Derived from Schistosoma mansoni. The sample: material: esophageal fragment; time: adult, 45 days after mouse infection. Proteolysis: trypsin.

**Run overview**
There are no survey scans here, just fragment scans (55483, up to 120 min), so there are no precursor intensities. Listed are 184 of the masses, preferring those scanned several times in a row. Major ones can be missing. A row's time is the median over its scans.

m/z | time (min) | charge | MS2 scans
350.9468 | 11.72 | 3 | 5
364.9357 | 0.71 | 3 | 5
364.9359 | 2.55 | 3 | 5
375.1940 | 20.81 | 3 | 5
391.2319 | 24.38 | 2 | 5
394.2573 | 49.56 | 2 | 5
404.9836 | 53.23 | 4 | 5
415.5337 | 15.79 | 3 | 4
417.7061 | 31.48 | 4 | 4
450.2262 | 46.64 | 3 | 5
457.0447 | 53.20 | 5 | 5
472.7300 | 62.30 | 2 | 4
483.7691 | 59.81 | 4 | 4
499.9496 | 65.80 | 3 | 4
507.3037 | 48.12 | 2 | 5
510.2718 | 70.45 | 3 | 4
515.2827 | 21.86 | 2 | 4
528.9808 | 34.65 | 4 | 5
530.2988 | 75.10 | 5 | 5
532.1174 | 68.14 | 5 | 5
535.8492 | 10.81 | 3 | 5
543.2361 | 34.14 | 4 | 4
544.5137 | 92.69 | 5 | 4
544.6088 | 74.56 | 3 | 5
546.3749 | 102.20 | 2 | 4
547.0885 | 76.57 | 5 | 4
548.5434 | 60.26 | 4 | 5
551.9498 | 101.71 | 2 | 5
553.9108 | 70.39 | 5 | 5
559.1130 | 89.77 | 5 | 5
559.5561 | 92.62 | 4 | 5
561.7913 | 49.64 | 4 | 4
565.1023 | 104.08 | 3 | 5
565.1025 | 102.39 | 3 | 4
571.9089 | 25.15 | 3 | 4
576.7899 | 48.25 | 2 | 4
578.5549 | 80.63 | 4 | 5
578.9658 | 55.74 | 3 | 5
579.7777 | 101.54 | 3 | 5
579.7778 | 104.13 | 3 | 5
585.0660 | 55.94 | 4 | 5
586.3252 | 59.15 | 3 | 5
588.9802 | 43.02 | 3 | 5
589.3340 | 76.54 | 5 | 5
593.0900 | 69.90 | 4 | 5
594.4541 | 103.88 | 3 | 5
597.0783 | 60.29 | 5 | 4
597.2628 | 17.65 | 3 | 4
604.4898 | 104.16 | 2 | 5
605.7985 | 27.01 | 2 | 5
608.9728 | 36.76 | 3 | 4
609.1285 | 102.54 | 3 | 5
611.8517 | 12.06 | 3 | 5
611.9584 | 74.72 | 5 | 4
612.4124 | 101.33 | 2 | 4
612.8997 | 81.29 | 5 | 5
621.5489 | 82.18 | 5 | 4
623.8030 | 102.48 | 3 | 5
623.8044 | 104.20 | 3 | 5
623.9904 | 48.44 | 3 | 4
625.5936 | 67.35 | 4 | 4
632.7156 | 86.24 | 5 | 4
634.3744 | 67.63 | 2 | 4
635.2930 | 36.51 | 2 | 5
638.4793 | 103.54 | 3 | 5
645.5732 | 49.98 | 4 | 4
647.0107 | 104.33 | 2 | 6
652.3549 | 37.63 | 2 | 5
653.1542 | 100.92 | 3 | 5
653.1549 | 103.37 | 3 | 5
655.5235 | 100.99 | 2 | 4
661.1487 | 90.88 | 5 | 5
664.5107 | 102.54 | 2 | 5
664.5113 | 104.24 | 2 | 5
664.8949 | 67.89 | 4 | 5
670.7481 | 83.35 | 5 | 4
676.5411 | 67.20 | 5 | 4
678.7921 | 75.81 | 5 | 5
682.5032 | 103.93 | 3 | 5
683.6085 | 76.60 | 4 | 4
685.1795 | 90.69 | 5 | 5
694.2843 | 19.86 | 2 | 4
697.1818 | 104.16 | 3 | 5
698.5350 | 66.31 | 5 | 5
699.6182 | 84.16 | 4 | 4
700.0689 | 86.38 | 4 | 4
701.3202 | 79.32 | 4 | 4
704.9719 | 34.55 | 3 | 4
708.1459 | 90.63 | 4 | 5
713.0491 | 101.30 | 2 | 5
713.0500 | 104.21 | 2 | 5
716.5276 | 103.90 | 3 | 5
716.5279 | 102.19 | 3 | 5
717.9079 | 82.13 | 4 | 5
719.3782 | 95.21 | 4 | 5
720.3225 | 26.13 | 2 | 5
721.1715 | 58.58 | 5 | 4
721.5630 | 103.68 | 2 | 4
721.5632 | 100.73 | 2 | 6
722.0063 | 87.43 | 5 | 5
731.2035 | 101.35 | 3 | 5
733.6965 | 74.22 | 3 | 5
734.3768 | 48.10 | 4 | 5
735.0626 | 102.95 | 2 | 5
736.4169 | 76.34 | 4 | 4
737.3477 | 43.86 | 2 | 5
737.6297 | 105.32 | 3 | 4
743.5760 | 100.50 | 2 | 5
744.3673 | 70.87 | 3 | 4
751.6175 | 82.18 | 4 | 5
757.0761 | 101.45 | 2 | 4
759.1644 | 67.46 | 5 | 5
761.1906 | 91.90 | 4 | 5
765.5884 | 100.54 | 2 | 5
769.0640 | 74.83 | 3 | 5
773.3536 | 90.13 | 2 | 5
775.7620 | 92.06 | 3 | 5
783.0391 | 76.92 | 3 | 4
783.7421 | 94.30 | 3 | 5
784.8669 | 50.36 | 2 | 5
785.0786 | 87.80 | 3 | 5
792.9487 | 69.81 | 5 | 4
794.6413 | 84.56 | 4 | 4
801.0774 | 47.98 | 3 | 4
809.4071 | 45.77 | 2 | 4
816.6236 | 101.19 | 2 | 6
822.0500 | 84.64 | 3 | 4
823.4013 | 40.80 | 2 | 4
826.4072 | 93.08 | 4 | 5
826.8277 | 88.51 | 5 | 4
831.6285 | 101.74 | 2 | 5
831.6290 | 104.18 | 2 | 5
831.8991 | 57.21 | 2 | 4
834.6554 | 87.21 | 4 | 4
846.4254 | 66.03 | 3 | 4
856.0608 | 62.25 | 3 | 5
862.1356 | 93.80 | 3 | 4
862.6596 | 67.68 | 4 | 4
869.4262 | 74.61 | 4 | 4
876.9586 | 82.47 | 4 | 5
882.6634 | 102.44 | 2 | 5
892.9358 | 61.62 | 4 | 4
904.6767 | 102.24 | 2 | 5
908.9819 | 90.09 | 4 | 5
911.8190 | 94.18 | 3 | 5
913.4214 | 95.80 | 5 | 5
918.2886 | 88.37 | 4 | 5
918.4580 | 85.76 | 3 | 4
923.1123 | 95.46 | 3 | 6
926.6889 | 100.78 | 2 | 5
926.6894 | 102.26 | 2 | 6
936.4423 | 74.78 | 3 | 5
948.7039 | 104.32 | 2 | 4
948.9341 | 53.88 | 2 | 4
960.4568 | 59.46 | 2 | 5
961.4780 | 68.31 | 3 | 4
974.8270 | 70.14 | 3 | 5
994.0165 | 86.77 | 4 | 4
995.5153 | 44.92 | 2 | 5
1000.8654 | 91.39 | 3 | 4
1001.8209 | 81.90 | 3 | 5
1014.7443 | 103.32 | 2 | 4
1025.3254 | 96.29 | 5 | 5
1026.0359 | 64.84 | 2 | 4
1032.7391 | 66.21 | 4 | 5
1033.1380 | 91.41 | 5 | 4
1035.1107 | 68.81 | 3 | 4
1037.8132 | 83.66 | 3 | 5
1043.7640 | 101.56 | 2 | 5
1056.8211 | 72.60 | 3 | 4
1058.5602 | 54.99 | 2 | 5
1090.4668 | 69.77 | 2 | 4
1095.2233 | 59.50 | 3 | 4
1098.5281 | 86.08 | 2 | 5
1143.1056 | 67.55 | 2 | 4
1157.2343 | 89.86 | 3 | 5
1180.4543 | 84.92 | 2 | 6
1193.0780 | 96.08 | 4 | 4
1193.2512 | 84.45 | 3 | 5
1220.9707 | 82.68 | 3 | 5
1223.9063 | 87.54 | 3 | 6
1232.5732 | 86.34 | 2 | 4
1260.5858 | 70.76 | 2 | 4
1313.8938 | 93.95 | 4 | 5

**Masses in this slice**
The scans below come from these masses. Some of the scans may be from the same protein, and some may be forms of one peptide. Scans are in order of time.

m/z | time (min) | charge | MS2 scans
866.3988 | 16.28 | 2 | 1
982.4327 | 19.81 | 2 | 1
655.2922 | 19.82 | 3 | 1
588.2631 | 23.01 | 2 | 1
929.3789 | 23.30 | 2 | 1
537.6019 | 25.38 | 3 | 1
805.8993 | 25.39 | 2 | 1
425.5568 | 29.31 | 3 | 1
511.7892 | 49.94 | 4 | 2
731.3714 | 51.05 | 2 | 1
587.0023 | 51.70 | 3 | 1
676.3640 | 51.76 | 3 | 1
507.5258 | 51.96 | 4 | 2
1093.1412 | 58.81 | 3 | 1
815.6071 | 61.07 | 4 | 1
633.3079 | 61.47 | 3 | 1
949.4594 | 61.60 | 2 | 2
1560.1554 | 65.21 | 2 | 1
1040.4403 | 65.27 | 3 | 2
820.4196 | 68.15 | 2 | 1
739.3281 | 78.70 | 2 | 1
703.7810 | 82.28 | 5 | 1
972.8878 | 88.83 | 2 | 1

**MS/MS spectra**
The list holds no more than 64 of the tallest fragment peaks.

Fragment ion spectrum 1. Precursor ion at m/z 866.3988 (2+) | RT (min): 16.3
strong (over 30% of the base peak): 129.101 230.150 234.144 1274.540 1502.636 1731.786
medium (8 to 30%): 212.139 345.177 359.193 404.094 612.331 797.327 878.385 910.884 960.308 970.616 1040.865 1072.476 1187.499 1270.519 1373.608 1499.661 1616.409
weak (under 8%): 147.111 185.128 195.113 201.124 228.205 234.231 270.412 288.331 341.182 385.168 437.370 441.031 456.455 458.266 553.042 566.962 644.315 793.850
Shortlist:
1) TKEVSDDESEKVESK plus a sodium ion in place of a proton (+21.982 Da), site not determined, probability 0.90
Fragment ions: y1-H2O at 129.101, y1 at 147.111, b2-H2O at 212.139, b2 at 230.150, y2 at 234.144, b3-H2O at 341.182, internal-SEK at 345.177, b3 at 359.193, y3 at 385.168, b4 at 458.266, y5 at 612.331, y9 at 1072.476, y10 at 1187.499, y11 at 1274.540, y12 at 1373.608, y13 at 1502.636, p at 1731.786

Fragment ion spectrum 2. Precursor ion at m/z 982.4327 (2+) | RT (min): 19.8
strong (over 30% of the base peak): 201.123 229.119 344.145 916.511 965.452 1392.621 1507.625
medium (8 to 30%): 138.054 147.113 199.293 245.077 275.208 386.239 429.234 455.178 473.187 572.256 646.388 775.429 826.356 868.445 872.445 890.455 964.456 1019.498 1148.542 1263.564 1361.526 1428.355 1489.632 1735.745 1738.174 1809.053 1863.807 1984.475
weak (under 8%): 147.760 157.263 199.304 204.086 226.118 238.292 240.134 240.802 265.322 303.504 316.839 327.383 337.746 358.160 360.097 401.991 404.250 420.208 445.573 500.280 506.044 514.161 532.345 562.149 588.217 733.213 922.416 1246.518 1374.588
Shortlist:
1) VEDLDEDEEDENKEKK, probability 0.99
Fragment ions: y1 at 147.113, a2 at 201.123, b2 at 229.119, internal-ED at 245.077, y2 at 275.208, b3 at 344.145, internal-EDL at 358.160, y3-H2O at 386.239, y3 at 404.250, internal-EDLD at 473.187, internal-NKEK at 500.280, y4 at 532.345, b5 at 572.256, y5 at 646.388, y6 at 775.429, y7-H2O at 872.445, y7 at 890.455, y8 at 1019.498, y9 at 1148.542, y10 at 1263.564, y11-H2O at 1374.588, y11 at 1392.621, y12-H2O at 1489.632, y12 at 1507.625, y14 at 1735.745

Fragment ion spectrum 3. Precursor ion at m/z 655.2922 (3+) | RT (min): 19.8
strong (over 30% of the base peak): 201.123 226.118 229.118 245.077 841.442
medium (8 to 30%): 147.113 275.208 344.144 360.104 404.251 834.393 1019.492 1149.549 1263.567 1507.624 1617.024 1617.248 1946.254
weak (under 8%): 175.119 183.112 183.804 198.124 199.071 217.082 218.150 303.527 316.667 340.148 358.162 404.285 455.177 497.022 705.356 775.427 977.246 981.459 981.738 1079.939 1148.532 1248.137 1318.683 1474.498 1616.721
The same neutral mass as scan 2, in a different charge state and at about the same time. The peaks in common include that scan's y1, y2, y3, y6, y8, y9, y10 and y12.
Shortlist:
1) VEDLDEDEEDENKEKK, probability 0.99
Fragment ions: y1 at 147.113, a2 at 201.123, internal-ED-CO at 217.082, b2 at 229.118, internal-ED at 245.077, y2 at 275.208, internal-EDL-H2O at 340.148, b3 at 344.144, internal-EDL at 358.162, internal-DED at 360.104, y3 at 404.251, y6 at 775.427, y8 at 1019.492, y9 at 1148.532, y10 at 1263.567, y12 at 1507.624

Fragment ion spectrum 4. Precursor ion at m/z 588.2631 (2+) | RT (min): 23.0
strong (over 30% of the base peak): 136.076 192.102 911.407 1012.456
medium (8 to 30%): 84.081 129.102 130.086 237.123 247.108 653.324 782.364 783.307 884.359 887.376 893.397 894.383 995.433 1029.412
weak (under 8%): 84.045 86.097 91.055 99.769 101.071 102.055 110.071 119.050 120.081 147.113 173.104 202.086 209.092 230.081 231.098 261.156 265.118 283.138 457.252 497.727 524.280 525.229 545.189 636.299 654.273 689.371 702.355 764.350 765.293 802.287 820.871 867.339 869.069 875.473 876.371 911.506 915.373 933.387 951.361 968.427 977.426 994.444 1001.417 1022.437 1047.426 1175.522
Shortlist:
1) YTEEEQLNK, carrying a sodium ion in place of a proton (+21.982 Da) at an undetermined site, probability 0.90
Fragment ions: immonium E-H2O at 84.045, immonium K-NH3 at 84.081, immonium L/I at 86.097, immonium Q at 101.071, immonium E at 102.055, y1-H2O at 129.102, y1-NH3 at 130.086, immonium Y at 136.076, y1 at 147.113, internal-TE at 231.098, a2 at 237.123, b2-H2O at 247.108, y2 at 261.156, b2 at 265.118, y8-H2O++ at 497.727, y5-NH3 at 636.299, y5 at 653.324, y6-H2O at 764.350, y6 at 782.364, b6 at 802.287, a7 at 887.376, y7-H2O at 893.397, y7-NH3 at 894.383, y7 at 911.407, b7 at 915.373, y8-H2O at 994.444, y8-NH3 at 995.433, a8 at 1001.417, y8 at 1012.456, b8 at 1029.412, p at 1175.522

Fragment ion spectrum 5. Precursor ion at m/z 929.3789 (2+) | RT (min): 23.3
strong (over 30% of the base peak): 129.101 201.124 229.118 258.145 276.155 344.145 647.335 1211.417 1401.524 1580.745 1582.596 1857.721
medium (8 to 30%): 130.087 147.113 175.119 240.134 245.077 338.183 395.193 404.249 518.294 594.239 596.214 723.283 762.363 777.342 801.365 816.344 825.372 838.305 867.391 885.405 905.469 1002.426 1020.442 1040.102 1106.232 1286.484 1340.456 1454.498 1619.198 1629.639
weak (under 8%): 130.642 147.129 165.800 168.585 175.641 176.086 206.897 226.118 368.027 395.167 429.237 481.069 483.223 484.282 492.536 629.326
Compared with scan 2, this peptide measures about 106.11 Da lighter. Shared peaks include that scan's b2, b3 and y1. Moved by the same mass: scan 2's y12 to 1401.524 (y11 here), y14 to 1629.639 (y13 here).
Shortlist:
1) VEDLDEDEEDENKEK and a sodium ion in place of a proton (+21.982 Da), position not fixed by the fragments, probability 0.90
Fragment ions: y1-H2O at 129.101, y1-NH3 at 130.087, y1 at 147.113, a2 at 201.124, b2 at 229.118, internal-ED at 245.077, y2-H2O at 258.145, y2 at 276.155, b3 at 344.145, y3 at 404.249, y4 at 518.294, y5-H2O at 629.326, y5 at 647.335, b6 at 723.283, y6 at 762.363, b7 at 838.305, y8-H2O at 1002.426, y8 at 1020.442, b10 at 1211.417, y10 at 1286.484, b11 at 1340.456, y11 at 1401.524, b12 at 1454.498, b13 at 1582.596, y13 at 1629.639

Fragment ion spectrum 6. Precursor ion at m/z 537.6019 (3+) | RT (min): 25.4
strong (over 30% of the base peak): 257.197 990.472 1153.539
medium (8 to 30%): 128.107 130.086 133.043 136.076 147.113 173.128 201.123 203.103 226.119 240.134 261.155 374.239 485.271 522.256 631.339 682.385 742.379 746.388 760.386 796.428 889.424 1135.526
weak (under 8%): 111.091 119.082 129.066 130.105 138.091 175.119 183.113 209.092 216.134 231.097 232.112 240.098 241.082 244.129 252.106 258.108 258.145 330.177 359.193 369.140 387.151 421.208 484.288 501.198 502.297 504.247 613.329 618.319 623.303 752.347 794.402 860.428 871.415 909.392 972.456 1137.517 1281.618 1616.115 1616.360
Shortlist:
1) VTEKYTEEEQLNK, probability 0.99
Fragment ions: y1-NH3 at 130.086, immonium Y at 136.076, y1 at 147.113, a2 at 173.128, b2-H2O at 183.113, b2 at 201.123, internal-TE-CO at 203.103, internal-TE at 231.097, internal-EQ-H2O at 240.098, internal-EK-H2O at 240.134, y2-NH3 at 244.129, internal-EQ at 258.108, internal-EK at 258.145, y2 at 261.155, internal-TEK at 359.193, internal-EEQ-H2O at 369.140, y3 at 374.239, internal-EEQ at 387.151, internal-EKY at 421.208, y4-H2O at 484.288, y4-NH3 at 485.271, y4 at 502.297, internal-TEKY at 522.256, y5-H2O at 613.329, y5 at 631.339, y6-H2O at 742.379, y6 at 760.386, y7-H2O at 871.415, y7 at 889.424, y8-H2O at 972.456, y8 at 990.472, y9-H2O at 1135.526, y9 at 1153.539, y10 at 1281.618

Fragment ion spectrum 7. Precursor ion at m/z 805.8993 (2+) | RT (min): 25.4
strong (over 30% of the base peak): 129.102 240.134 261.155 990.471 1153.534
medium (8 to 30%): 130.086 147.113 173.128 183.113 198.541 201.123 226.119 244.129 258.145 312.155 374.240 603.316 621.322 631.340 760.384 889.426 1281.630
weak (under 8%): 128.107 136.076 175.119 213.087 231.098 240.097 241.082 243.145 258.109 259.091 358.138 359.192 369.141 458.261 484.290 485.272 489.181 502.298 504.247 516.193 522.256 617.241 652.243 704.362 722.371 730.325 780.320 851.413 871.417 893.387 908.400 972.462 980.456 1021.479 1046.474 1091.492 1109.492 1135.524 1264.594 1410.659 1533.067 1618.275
Same neutral mass as scan 6, in a different charge state and at about the same time. Shared peaks include scan 6's y3, y4, y5, y6, y7, y8, y9 and y10.
Shortlist:
1) VTEKYTEEEQLNK, probability 0.99
Fragment ions: y1-H2O at 129.102, y1-NH3 at 130.086, immonium Y at 136.076, y1 at 147.113, a2 at 173.128, b2-H2O at 183.113, b2 at 201.123, internal-TE-H2O at 213.087, internal-TE at 231.098, internal-EQ-H2O at 240.097, internal-EK-H2O at 240.134, internal-EE-H2O at 241.082, y2-H2O at 243.145, y2-NH3 at 244.129, internal-EQ at 258.109, internal-EK at 258.145, internal-EE at 259.091, y2 at 261.155, b3-H2O at 312.155, internal-TEK at 359.192, y3 at 374.240, b4 at 458.261, y4-H2O at 484.290, y4-NH3 at 485.272, internal-TEEE at 489.181, y4 at 502.298, internal-EEEQ at 516.193, internal-TEKY at 522.256, b5-H2O at 603.316, b5 at 621.322, y5 at 631.340, b6-H2O at 704.362, b6 at 722.371, y6 at 760.384, b7 at 851.413, y7-H2O at 871.417, y7 at 889.426, y8-H2O at 972.462, b8 at 980.456, y8 at 990.471, b9-H2O at 1091.492, b9 at 1109.492, y9-H2O at 1135.524, y9 at 1153.534, y10-NH3 at 1264.594, y10 at 1281.630

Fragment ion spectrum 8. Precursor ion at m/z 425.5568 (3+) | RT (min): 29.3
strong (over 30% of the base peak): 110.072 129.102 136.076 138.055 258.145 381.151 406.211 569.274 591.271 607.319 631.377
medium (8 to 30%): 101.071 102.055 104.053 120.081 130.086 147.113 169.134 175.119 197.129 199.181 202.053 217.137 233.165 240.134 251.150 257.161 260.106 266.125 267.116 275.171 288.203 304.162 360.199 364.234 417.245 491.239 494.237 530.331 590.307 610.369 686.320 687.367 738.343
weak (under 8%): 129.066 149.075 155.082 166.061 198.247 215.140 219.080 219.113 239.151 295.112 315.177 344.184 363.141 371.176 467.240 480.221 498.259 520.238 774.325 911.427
Shortlist:
1) LIHQDVYMQK, probability 0.99
Fragment ions: immonium Q at 101.071, immonium M at 104.053, immonium H at 110.072, y1-H2O at 129.102, y1-NH3 at 130.086, immonium Y at 136.076, y1 at 147.113, a2 at 199.181, y2-H2O at 257.161, y2-NH3 at 258.145, y2 at 275.171, b5++ at 304.162, b3 at 364.234, internal-HQD at 381.151, y3 at 406.211, internal-HQDV at 480.221, internal-IHQD at 494.237, y4 at 569.274, b5 at 607.319, y7 at 911.427

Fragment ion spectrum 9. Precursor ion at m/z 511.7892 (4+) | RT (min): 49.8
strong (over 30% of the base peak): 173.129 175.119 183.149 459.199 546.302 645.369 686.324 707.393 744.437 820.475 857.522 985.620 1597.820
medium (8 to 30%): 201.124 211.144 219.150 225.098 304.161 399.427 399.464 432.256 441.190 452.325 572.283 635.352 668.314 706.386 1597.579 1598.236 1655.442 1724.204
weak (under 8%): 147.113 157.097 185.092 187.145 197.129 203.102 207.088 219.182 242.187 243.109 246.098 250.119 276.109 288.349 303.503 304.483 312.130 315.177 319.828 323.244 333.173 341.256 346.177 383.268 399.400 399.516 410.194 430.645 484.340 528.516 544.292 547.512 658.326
Shortlist:
1) HSSFINYPIKLVVNKER, probability 0.99
Fragment ions: y1 at 175.119, internal-PI-CO at 183.149, b2-H2O at 207.088, internal-PI at 211.144, b2 at 225.098, internal-IK at 242.187, y2 at 304.161, b3 at 312.130, internal-KLV at 341.256, y3 at 432.256, b4-H2O at 441.190, internal-PIKL at 452.325, b4 at 459.199, y4 at 546.302, b5 at 572.283, y5 at 645.369, a6 at 658.326, b6-H2O at 668.314, b6 at 686.324, y6 at 744.437, y7 at 857.522, y8 at 985.620

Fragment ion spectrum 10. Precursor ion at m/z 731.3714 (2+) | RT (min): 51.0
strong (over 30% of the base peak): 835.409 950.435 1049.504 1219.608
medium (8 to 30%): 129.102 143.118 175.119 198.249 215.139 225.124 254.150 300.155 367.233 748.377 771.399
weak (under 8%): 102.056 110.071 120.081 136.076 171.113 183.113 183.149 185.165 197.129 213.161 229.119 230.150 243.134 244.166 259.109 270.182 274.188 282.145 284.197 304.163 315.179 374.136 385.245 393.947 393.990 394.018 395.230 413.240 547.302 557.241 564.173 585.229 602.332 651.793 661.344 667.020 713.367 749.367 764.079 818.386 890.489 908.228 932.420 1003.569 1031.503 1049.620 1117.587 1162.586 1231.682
Shortlist:
1) ELGLVDSSNC[Carbamidomethyl]LVR, probability 0.99
Fragment ions: a1 at 102.056, internal-LG-CO at 143.118, internal-LG at 171.113, y1 at 175.119, internal-LV-CO at 185.165, internal-LV at 213.161, a2 at 215.139, b2-H2O at 225.124, b2 at 243.134, internal-GLV at 270.182, y2 at 274.188, b3-H2O at 282.145, internal-LGL at 284.197, b3 at 300.155, a4 at 385.245, b4-H2O at 395.230, b4 at 413.240, y4 at 547.302, y5 at 661.344, y6 at 748.377, y7-NH3 at 818.386, y7 at 835.409, y8-H2O at 932.420, y8 at 950.435, y9-H2O at 1031.503, y9 at 1049.504, y10 at 1162.586, y11 at 1219.608

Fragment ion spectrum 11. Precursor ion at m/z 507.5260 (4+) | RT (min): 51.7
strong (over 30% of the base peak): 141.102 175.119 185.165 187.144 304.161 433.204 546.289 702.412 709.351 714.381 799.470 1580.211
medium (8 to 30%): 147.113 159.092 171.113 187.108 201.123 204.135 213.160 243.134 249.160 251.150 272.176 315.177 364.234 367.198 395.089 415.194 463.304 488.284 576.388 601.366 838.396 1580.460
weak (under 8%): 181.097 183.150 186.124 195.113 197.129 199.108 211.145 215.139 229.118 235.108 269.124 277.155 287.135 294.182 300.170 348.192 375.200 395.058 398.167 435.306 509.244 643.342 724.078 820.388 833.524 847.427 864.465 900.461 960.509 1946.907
Shortlist:
1) VILHLKEDQLEYLEER, probability 0.99
Fragment ions: y1 at 175.119, a2 at 185.165, b2 at 213.160, internal-LE-CO at 215.139, internal-LE at 243.134, internal-YL-CO at 249.160, internal-LH at 251.150, internal-YL at 277.155, y2-NH3 at 287.135, y2 at 304.161, internal-ILH at 364.234, y3-H2O at 415.194, y3 at 433.204, a4 at 435.306, b4 at 463.304, y4 at 546.289, b5 at 576.388, y15+++ at 643.342, y5 at 709.351, y6-H2O at 820.388, b7 at 833.524, y6 at 838.396

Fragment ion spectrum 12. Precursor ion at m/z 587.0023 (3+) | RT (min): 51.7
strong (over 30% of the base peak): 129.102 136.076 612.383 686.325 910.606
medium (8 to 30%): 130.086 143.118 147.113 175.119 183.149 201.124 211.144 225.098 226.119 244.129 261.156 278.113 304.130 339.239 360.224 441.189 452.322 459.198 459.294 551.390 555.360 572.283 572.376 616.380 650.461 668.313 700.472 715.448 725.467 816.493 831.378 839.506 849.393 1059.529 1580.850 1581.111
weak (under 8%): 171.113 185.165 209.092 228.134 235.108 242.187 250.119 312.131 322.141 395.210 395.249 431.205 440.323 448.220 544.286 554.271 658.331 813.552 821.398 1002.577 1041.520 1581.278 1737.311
Relative to scan 9, this peptide measures about 285.14 Da lighter. The peaks in common include scan 9's b2, b3, b4, b5 and b6. Moved by the same mass: scan 9's y3 to 147.113 (y1 here), y4 to 261.156 (y2 here), y5 to 360.224 (y3 here), y6 to 459.294 (y4 here), y7 to 572.376 (y5 here).
Shortlist:
1) HSSFINYPIKLVVNK, probability 0.99
Fragment ions: y1-H2O at 129.102, y1-NH3 at 130.086, immonium Y at 136.076, y1 at 147.113, internal-PI-CO at 183.149, internal-PI at 211.144, b2 at 225.098, internal-IN at 228.134, internal-SF at 235.108, internal-IK at 242.187, y2-NH3 at 244.129, internal-NY-CO at 250.119, y2 at 261.156, internal-NY at 278.113, internal-SSF-H2O at 304.130, b3 at 312.131, internal-SSF at 322.141, internal-PIK at 339.239, y3 at 360.224, a4 at 431.205, internal-KLVV at 440.323, b4-H2O at 441.189, internal-PIKL at 452.322, b4 at 459.198, y4 at 459.294, a5 at 544.286, internal-PIKLV at 551.390, b5-H2O at 554.271, b5 at 572.283, y5 at 572.376, internal-PIKLVV at 650.461, a6 at 658.331, b6-H2O at 668.313, b6 at 686.325, y6 at 700.472, y7 at 813.552, a7 at 821.398, b7-H2O at 831.378, b7 at 849.393, y8 at 910.606, b9-H2O at 1041.520, b9 at 1059.529

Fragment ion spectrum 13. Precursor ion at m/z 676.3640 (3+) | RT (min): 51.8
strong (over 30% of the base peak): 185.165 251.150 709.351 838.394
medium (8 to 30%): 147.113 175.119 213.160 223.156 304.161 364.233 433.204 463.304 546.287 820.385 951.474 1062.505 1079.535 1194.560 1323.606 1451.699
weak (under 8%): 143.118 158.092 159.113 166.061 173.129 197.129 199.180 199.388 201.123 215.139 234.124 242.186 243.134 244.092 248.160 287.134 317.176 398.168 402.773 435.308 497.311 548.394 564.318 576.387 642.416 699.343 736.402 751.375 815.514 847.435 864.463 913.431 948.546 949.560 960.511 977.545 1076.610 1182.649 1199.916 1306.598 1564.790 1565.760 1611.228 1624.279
The same neutral mass as scan 11, at another charge and at about the same time. Recurring here: that scan's b4, b5, y1, y2, y3, y4, y5 and y6.
Shortlist:
1) VILHLKEDQLEYLEER, probability 0.99
Fragment ions: y1-NH3 at 158.092, y1 at 175.119, a2 at 185.165, b2 at 213.160, internal-LE-CO at 215.139, internal-LH-CO at 223.156, internal-LK at 242.186, internal-LE at 243.134, internal-DQ at 244.092, internal-LH at 251.150, y2-NH3 at 287.134, y2 at 304.161, internal-ILH at 364.233, y3 at 433.204, a4 at 435.308, b4 at 463.304, y4 at 546.287, a5 at 548.394, b5 at 576.387, y5 at 709.351, b7-H2O at 815.514, y6-H2O at 820.385, y6 at 838.394, b8 at 948.546, y7 at 951.474, y8-NH3 at 1062.505, b9 at 1076.610, y8 at 1079.535, y9 at 1194.560, y10 at 1323.606, y11 at 1451.699, y12 at 1564.790

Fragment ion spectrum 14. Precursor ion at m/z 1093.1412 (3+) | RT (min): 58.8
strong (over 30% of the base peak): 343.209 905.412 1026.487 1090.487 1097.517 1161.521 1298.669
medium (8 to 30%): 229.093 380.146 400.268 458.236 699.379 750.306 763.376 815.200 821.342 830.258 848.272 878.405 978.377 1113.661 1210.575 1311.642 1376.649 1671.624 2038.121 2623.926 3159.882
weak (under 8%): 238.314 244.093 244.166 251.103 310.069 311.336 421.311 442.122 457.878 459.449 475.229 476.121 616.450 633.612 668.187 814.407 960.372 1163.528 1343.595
Shortlist:
1) NNDDDQYIWESSAGGTFTIAPDDSEM[Oxidation]PKR at M+2, probability 0.90
Fragment ions: b2 at 229.093, y3 at 400.268, b4-NH3 at 442.122, y6-CH4SO at 699.379, y6 at 763.376, y7-CH4SO at 814.407, b7-NH3 at 848.272, y7 at 878.405, b8-H2O at 960.372, b8 at 978.377, y9-CH4SO at 1026.487, y9 at 1090.487, y10-CH4SO at 1097.517, y10 at 1161.521

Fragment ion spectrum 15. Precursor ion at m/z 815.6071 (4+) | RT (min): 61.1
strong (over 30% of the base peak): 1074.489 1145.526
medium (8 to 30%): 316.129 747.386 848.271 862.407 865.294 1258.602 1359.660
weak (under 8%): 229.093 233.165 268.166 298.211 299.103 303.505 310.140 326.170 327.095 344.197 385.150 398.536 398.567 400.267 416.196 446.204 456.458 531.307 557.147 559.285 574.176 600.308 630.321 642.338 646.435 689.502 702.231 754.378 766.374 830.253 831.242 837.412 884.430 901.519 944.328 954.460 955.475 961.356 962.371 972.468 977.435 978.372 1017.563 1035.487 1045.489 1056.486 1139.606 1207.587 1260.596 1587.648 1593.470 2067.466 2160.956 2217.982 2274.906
Shortlist:
1) NNDDDQYIWESSAGGTFTIAPDDSEMPKR, probability 0.99
Fragment ions: b2 at 229.093, a3 at 316.129, b3-NH3 at 327.095, y3 at 400.267, y4 at 531.307, b5-NH3 at 557.147, b5 at 574.176, y5-H2O at 642.338, b6 at 702.231, y6 at 747.386, b7-NH3 at 848.271, y7 at 862.407, b7 at 865.294, b8-NH3 at 961.356, y8 at 977.435, b8 at 978.372, y9-H2O at 1056.486, y9 at 1074.489, y10 at 1145.526, y11 at 1258.602, y12 at 1359.660

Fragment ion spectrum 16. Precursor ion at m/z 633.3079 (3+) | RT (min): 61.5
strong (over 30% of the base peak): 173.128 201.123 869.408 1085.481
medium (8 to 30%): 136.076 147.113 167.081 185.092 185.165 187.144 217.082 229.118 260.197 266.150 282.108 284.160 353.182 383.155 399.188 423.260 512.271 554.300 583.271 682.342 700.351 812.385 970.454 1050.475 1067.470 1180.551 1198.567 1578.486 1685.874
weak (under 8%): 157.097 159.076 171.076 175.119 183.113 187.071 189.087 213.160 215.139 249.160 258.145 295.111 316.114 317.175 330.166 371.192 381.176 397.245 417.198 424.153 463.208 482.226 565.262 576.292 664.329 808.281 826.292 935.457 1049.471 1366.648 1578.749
Shortlist:
1) SLTDPSVLDTGEEMYIK, probability 0.99
Fragment ions: immonium Y at 136.076, y1 at 147.113, internal-PS-CO at 157.097, internal-TG at 159.076, internal-PS-H2O at 167.081, a2 at 173.128, b2-H2O at 183.113, internal-PS at 185.092, internal-VL-CO at 185.165, internal-GE at 187.071, internal-LT-CO at 187.144, internal-TD-CO at 189.087, b2 at 201.123, internal-VL at 213.160, internal-LT at 215.139, internal-TD at 217.082, internal-LD at 229.118, y2 at 260.197, b3-H2O at 284.160, internal-MY at 295.111, internal-GEE at 316.114, internal-LTD at 330.166, internal-PSVL at 397.245, b4-H2O at 399.188, b4 at 417.198, y3 at 423.260, internal-EMY at 424.153, internal-PSVLD at 512.271, y4 at 554.300, b6-H2O at 583.271, b7-H2O at 682.342, b7 at 700.351, y6 at 812.385, y7 at 869.408, y8 at 970.454, y9-H2O at 1067.470, y9 at 1085.481, y10-H2O at 1180.551, y10 at 1198.567, y12-H2O at 1366.648, y14-H2O at 1578.749

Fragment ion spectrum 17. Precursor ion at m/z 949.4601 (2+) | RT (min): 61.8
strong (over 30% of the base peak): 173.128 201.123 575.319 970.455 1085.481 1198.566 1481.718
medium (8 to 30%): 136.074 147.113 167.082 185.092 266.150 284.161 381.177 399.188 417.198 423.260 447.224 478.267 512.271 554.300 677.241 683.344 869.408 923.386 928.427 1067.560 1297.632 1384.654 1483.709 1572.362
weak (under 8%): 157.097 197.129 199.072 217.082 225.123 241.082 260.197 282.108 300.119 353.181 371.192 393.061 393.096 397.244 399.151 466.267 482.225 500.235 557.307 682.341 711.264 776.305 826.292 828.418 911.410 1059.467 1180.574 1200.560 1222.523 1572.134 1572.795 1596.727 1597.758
The same neutral mass as scan 16, at another charge and at about the same time. Recurring here: that scan's y1, y2, y3, y4, y7, y8, y9 and y10.
Shortlist:
1) SLTDPSVLDTGEEMYIK, probability 0.99
Fragment ions: immonium Y at 136.074, y1 at 147.113, internal-PS-CO at 157.097, internal-PS-H2O at 167.082, a2 at 173.128, internal-PS at 185.092, internal-TD-H2O at 199.072, b2 at 201.123, internal-TD at 217.082, y2 at 260.197, internal-DPS-H2O at 282.108, b3-H2O at 284.161, internal-DPS at 300.119, internal-PSVL at 397.244, b4-H2O at 399.188, b4 at 417.198, y3 at 423.260, internal-PSVLD at 512.271, y4 at 554.300, b7-H2O at 682.341, y5 at 683.344, y7 at 869.408, y8 at 970.455, y9 at 1085.481, y10 at 1198.566, y11 at 1297.632, y12 at 1384.654, y13 at 1481.718

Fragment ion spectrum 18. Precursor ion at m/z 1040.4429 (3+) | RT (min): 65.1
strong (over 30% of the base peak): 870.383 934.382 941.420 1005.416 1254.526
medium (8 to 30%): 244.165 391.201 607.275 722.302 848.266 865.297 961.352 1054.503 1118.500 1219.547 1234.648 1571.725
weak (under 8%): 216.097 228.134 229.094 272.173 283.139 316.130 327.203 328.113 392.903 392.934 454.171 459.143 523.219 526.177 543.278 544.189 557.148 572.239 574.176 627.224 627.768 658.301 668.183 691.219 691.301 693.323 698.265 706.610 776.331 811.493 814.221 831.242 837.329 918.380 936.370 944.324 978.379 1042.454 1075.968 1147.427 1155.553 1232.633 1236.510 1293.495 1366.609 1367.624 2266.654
Against scan 15, the neutral mass is about 140.09 Da lighter. Shared peaks include that scan's b2, b5, b7 and b8. Shifted by that mass: that scan's y7 to 722.302 (y6 here), y8 to 837.329 (y7 here), y9 to 934.382 (y8 here), y10 to 1005.416 (y9 here), y11 to 1118.500 (y10 here).
Shortlist:
1) NNDDDQYIWESSAGGTFTIAPDDSEM[Oxidation]PK, probability 0.99
Fragment ions: internal-SAG at 216.097, b2 at 229.094, y2 at 244.165, a3 at 316.130, y3-CH4SO at 327.203, internal-PDD at 328.113, y3 at 391.201, b4 at 459.143, y5-CH4SO at 543.278, internal-PDDSE at 544.189, b5-NH3 at 557.148, b5 at 574.176, y5 at 607.275, y6-CH4SO at 658.301, internal-PDDSEM[Oxidation] at 691.219, y6 at 722.302, y7 at 837.329, b7-NH3 at 848.266, b7 at 865.297, y17++ at 870.383, y8 at 934.382, y9-CH4SO at 941.420, b8-NH3 at 961.352, b8 at 978.379, y9 at 1005.416, y10-CH4SO at 1054.503, y10 at 1118.500, b9-NH3 at 1147.427, y11-CH4SO at 1155.553, y11 at 1219.547, b10 at 1293.495, y12 at 1366.609, y12 isotope at 1367.624

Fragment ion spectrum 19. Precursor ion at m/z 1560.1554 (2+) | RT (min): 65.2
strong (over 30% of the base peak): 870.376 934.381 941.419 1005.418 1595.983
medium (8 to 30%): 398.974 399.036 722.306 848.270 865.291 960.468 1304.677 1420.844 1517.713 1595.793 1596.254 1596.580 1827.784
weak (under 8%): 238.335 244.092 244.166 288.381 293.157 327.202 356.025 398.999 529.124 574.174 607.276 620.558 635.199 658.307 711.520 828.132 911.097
The same neutral mass as scan 18, at another charge and at about the same time. Shared peaks include scan 18's b5, b7, y2, y5, y6, y8 and y9.
Shortlist:
1) NNDDDQYIWESSAGGTFTIAPDDSEM[Oxidation]PK, probability 0.90
Fragment ions: internal-DQ at 244.092, y2 at 244.166, y3-CH4SO at 327.202, b5 at 574.174, y5 at 607.276, y6-CH4SO at 658.307, y6 at 722.306, b7-NH3 at 848.270, b7 at 865.291, y8 at 934.381, y9-CH4SO at 941.419, y9 at 1005.418, y15-CH4SO at 1517.713

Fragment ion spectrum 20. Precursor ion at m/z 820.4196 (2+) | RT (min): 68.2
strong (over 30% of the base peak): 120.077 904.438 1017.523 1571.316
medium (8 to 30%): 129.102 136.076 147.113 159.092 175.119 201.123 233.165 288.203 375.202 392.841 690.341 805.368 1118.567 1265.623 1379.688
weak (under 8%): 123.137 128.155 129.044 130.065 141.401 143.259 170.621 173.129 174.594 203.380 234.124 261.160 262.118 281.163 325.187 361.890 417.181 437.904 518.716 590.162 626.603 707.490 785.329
Shortlist:
1) LFNFTLVDESGEIR, probability 0.99
Fragment ions: y1 at 175.119, a2 at 233.165, internal-FN-CO at 234.124, b2 at 261.160, internal-FN at 262.118, y2 at 288.203, b3 at 375.202, y6 at 690.341, y7 at 805.368, y8 at 904.438, y9 at 1017.523, y10 at 1118.567, y12 at 1379.688

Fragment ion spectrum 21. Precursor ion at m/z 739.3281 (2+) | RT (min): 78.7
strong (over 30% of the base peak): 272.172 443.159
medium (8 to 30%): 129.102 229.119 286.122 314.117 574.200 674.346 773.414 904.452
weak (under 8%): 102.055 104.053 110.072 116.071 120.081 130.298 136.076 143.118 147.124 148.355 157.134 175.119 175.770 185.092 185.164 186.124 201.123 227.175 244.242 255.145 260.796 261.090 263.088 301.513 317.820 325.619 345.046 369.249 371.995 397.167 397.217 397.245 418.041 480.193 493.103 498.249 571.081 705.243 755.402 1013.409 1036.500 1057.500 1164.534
Shortlist:
1) C[Pyro-carbamidomethyl]AVEMMVSSIDPR, probability 0.70
Fragment ions: immonium E at 102.055, immonium M at 104.053, y1 at 175.119, internal-SI at 201.123, internal-VE at 229.119, y2-NH3 at 255.145, internal-EM at 261.090, internal-MM at 263.088, y2 at 272.172, a3 at 286.122, b3 at 314.117, b4 at 443.159, b5 at 574.200, y6 at 674.346, b6 at 705.243, y7-H2O at 755.402, y7 at 773.414, y8 at 904.452, y10 at 1164.534

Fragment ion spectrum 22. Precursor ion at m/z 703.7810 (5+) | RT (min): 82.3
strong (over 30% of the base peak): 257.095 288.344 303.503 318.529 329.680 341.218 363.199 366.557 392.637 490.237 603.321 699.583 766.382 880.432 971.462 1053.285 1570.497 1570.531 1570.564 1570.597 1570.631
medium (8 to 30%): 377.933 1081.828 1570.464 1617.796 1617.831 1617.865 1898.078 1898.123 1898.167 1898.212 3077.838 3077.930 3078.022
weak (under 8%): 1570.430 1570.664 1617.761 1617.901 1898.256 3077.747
Shortlist: unassigned

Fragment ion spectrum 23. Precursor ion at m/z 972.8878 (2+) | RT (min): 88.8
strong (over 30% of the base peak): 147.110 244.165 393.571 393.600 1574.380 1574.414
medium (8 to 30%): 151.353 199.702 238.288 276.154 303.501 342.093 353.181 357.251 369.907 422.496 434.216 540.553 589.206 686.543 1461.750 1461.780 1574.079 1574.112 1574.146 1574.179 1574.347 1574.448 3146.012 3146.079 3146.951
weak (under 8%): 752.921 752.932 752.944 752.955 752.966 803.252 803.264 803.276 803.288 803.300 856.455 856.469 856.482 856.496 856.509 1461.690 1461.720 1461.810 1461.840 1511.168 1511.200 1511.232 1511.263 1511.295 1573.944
Shortlist: none found

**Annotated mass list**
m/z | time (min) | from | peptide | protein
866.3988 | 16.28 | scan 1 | TKEVSDDESEKVESK with a sodium ion in place of a proton (+21.982 Da) (unlocalised) | Putative heat shock protein (A0A3Q0KHG3)
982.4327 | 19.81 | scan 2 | VEDLDEDEEDENKEKK | Putative heat shock protein (A0A3Q0KHG3)
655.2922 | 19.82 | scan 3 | VEDLDEDEEDENKEKK | Putative heat shock protein (A0A3Q0KHG3)
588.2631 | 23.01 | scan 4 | YTEEEQLNK with a sodium ion in place of a proton (+21.982 Da); the site is not settled | Putative heat shock protein (A0A3Q0KHG3)
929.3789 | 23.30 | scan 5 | VEDLDEDEEDENKEK + a sodium ion in place of a proton (+21.982 Da) (site open) | Putative heat shock protein (A0A3Q0KHG3)
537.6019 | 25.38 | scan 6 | VTEKYTEEEQLNK | Putative heat shock protein (A0A3Q0KHG3)
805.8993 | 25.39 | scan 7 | VTEKYTEEEQLNK | Putative heat shock protein (A0A3Q0KHG3)
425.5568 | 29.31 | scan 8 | LIHQDVYMQK | Eukaryotic translation initiation factor 3 subunit 5 (M67 family) (A0A3Q0KI52)
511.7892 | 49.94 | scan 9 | HSSFINYPIKLVVNKER | Putative heat shock protein (A0A3Q0KHG3)
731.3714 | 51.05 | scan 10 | ELGLVDSSNC[Carbamidomethyl]LVR | Replication protein A subunit (A0A3Q0KKE1)
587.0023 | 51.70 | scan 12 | HSSFINYPIKLVVNK | Putative heat shock protein (A0A3Q0KHG3)
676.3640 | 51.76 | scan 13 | VILHLKEDQLEYLEER | Putative heat shock protein (A0A3Q0KHG3)
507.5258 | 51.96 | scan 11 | VILHLKEDQLEYLEER | Putative heat shock protein (A0A3Q0KHG3)
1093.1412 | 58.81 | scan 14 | NNDDDQYIWESSAGGTFTIAPDDSEM[Oxidation]PKR at M+2 | Putative heat shock protein (A0A3Q0KHG3)
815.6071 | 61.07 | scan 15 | NNDDDQYIWESSAGGTFTIAPDDSEMPKR | Putative heat shock protein (A0A3Q0KHG3)
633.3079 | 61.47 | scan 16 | SLTDPSVLDTGEEMYIK | Putative heat shock protein (A0A3Q0KHG3)
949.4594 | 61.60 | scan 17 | SLTDPSVLDTGEEMYIK | Putative heat shock protein (A0A3Q0KHG3)
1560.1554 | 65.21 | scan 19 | NNDDDQYIWESSAGGTFTIAPDDSEM[Oxidation]PK | Putative heat shock protein (A0A3Q0KHG3)
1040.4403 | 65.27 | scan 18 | NNDDDQYIWESSAGGTFTIAPDDSEM[Oxidation]PK | Putative heat shock protein (A0A3Q0KHG3)
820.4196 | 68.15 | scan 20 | LFNFTLVDESGEIR | Replication protein A subunit (A0A3Q0KKE1)
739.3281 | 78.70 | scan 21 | C[Pyro-carbamidomethyl]AVEMMVSSIDPR (uncertain) | Eukaryotic translation initiation factor 3 subunit 5 (M67 family) (A0A3Q0KI52), if the peptide is right
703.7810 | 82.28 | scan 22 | unlabelled | -
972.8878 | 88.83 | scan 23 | unlabelled | -

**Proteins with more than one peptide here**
- Scans 1, 2, 3, 4, 5, 6, 7, 9, 11, 12, 13, 14, 15, 16, 17, 18 and 19: 11 peptides of Putative heat shock protein (A0A3Q0KHG3). These scans cover residues 57-73, 148-176, 180-195, 204-235, 246-261 and 266-278 of its 718 residues.
- Scans 10 and 20: 2 peptides of Replication protein A subunit (A0A3Q0KKE1). These scans cover residues 179-192 and 305-317 of its 590 residues.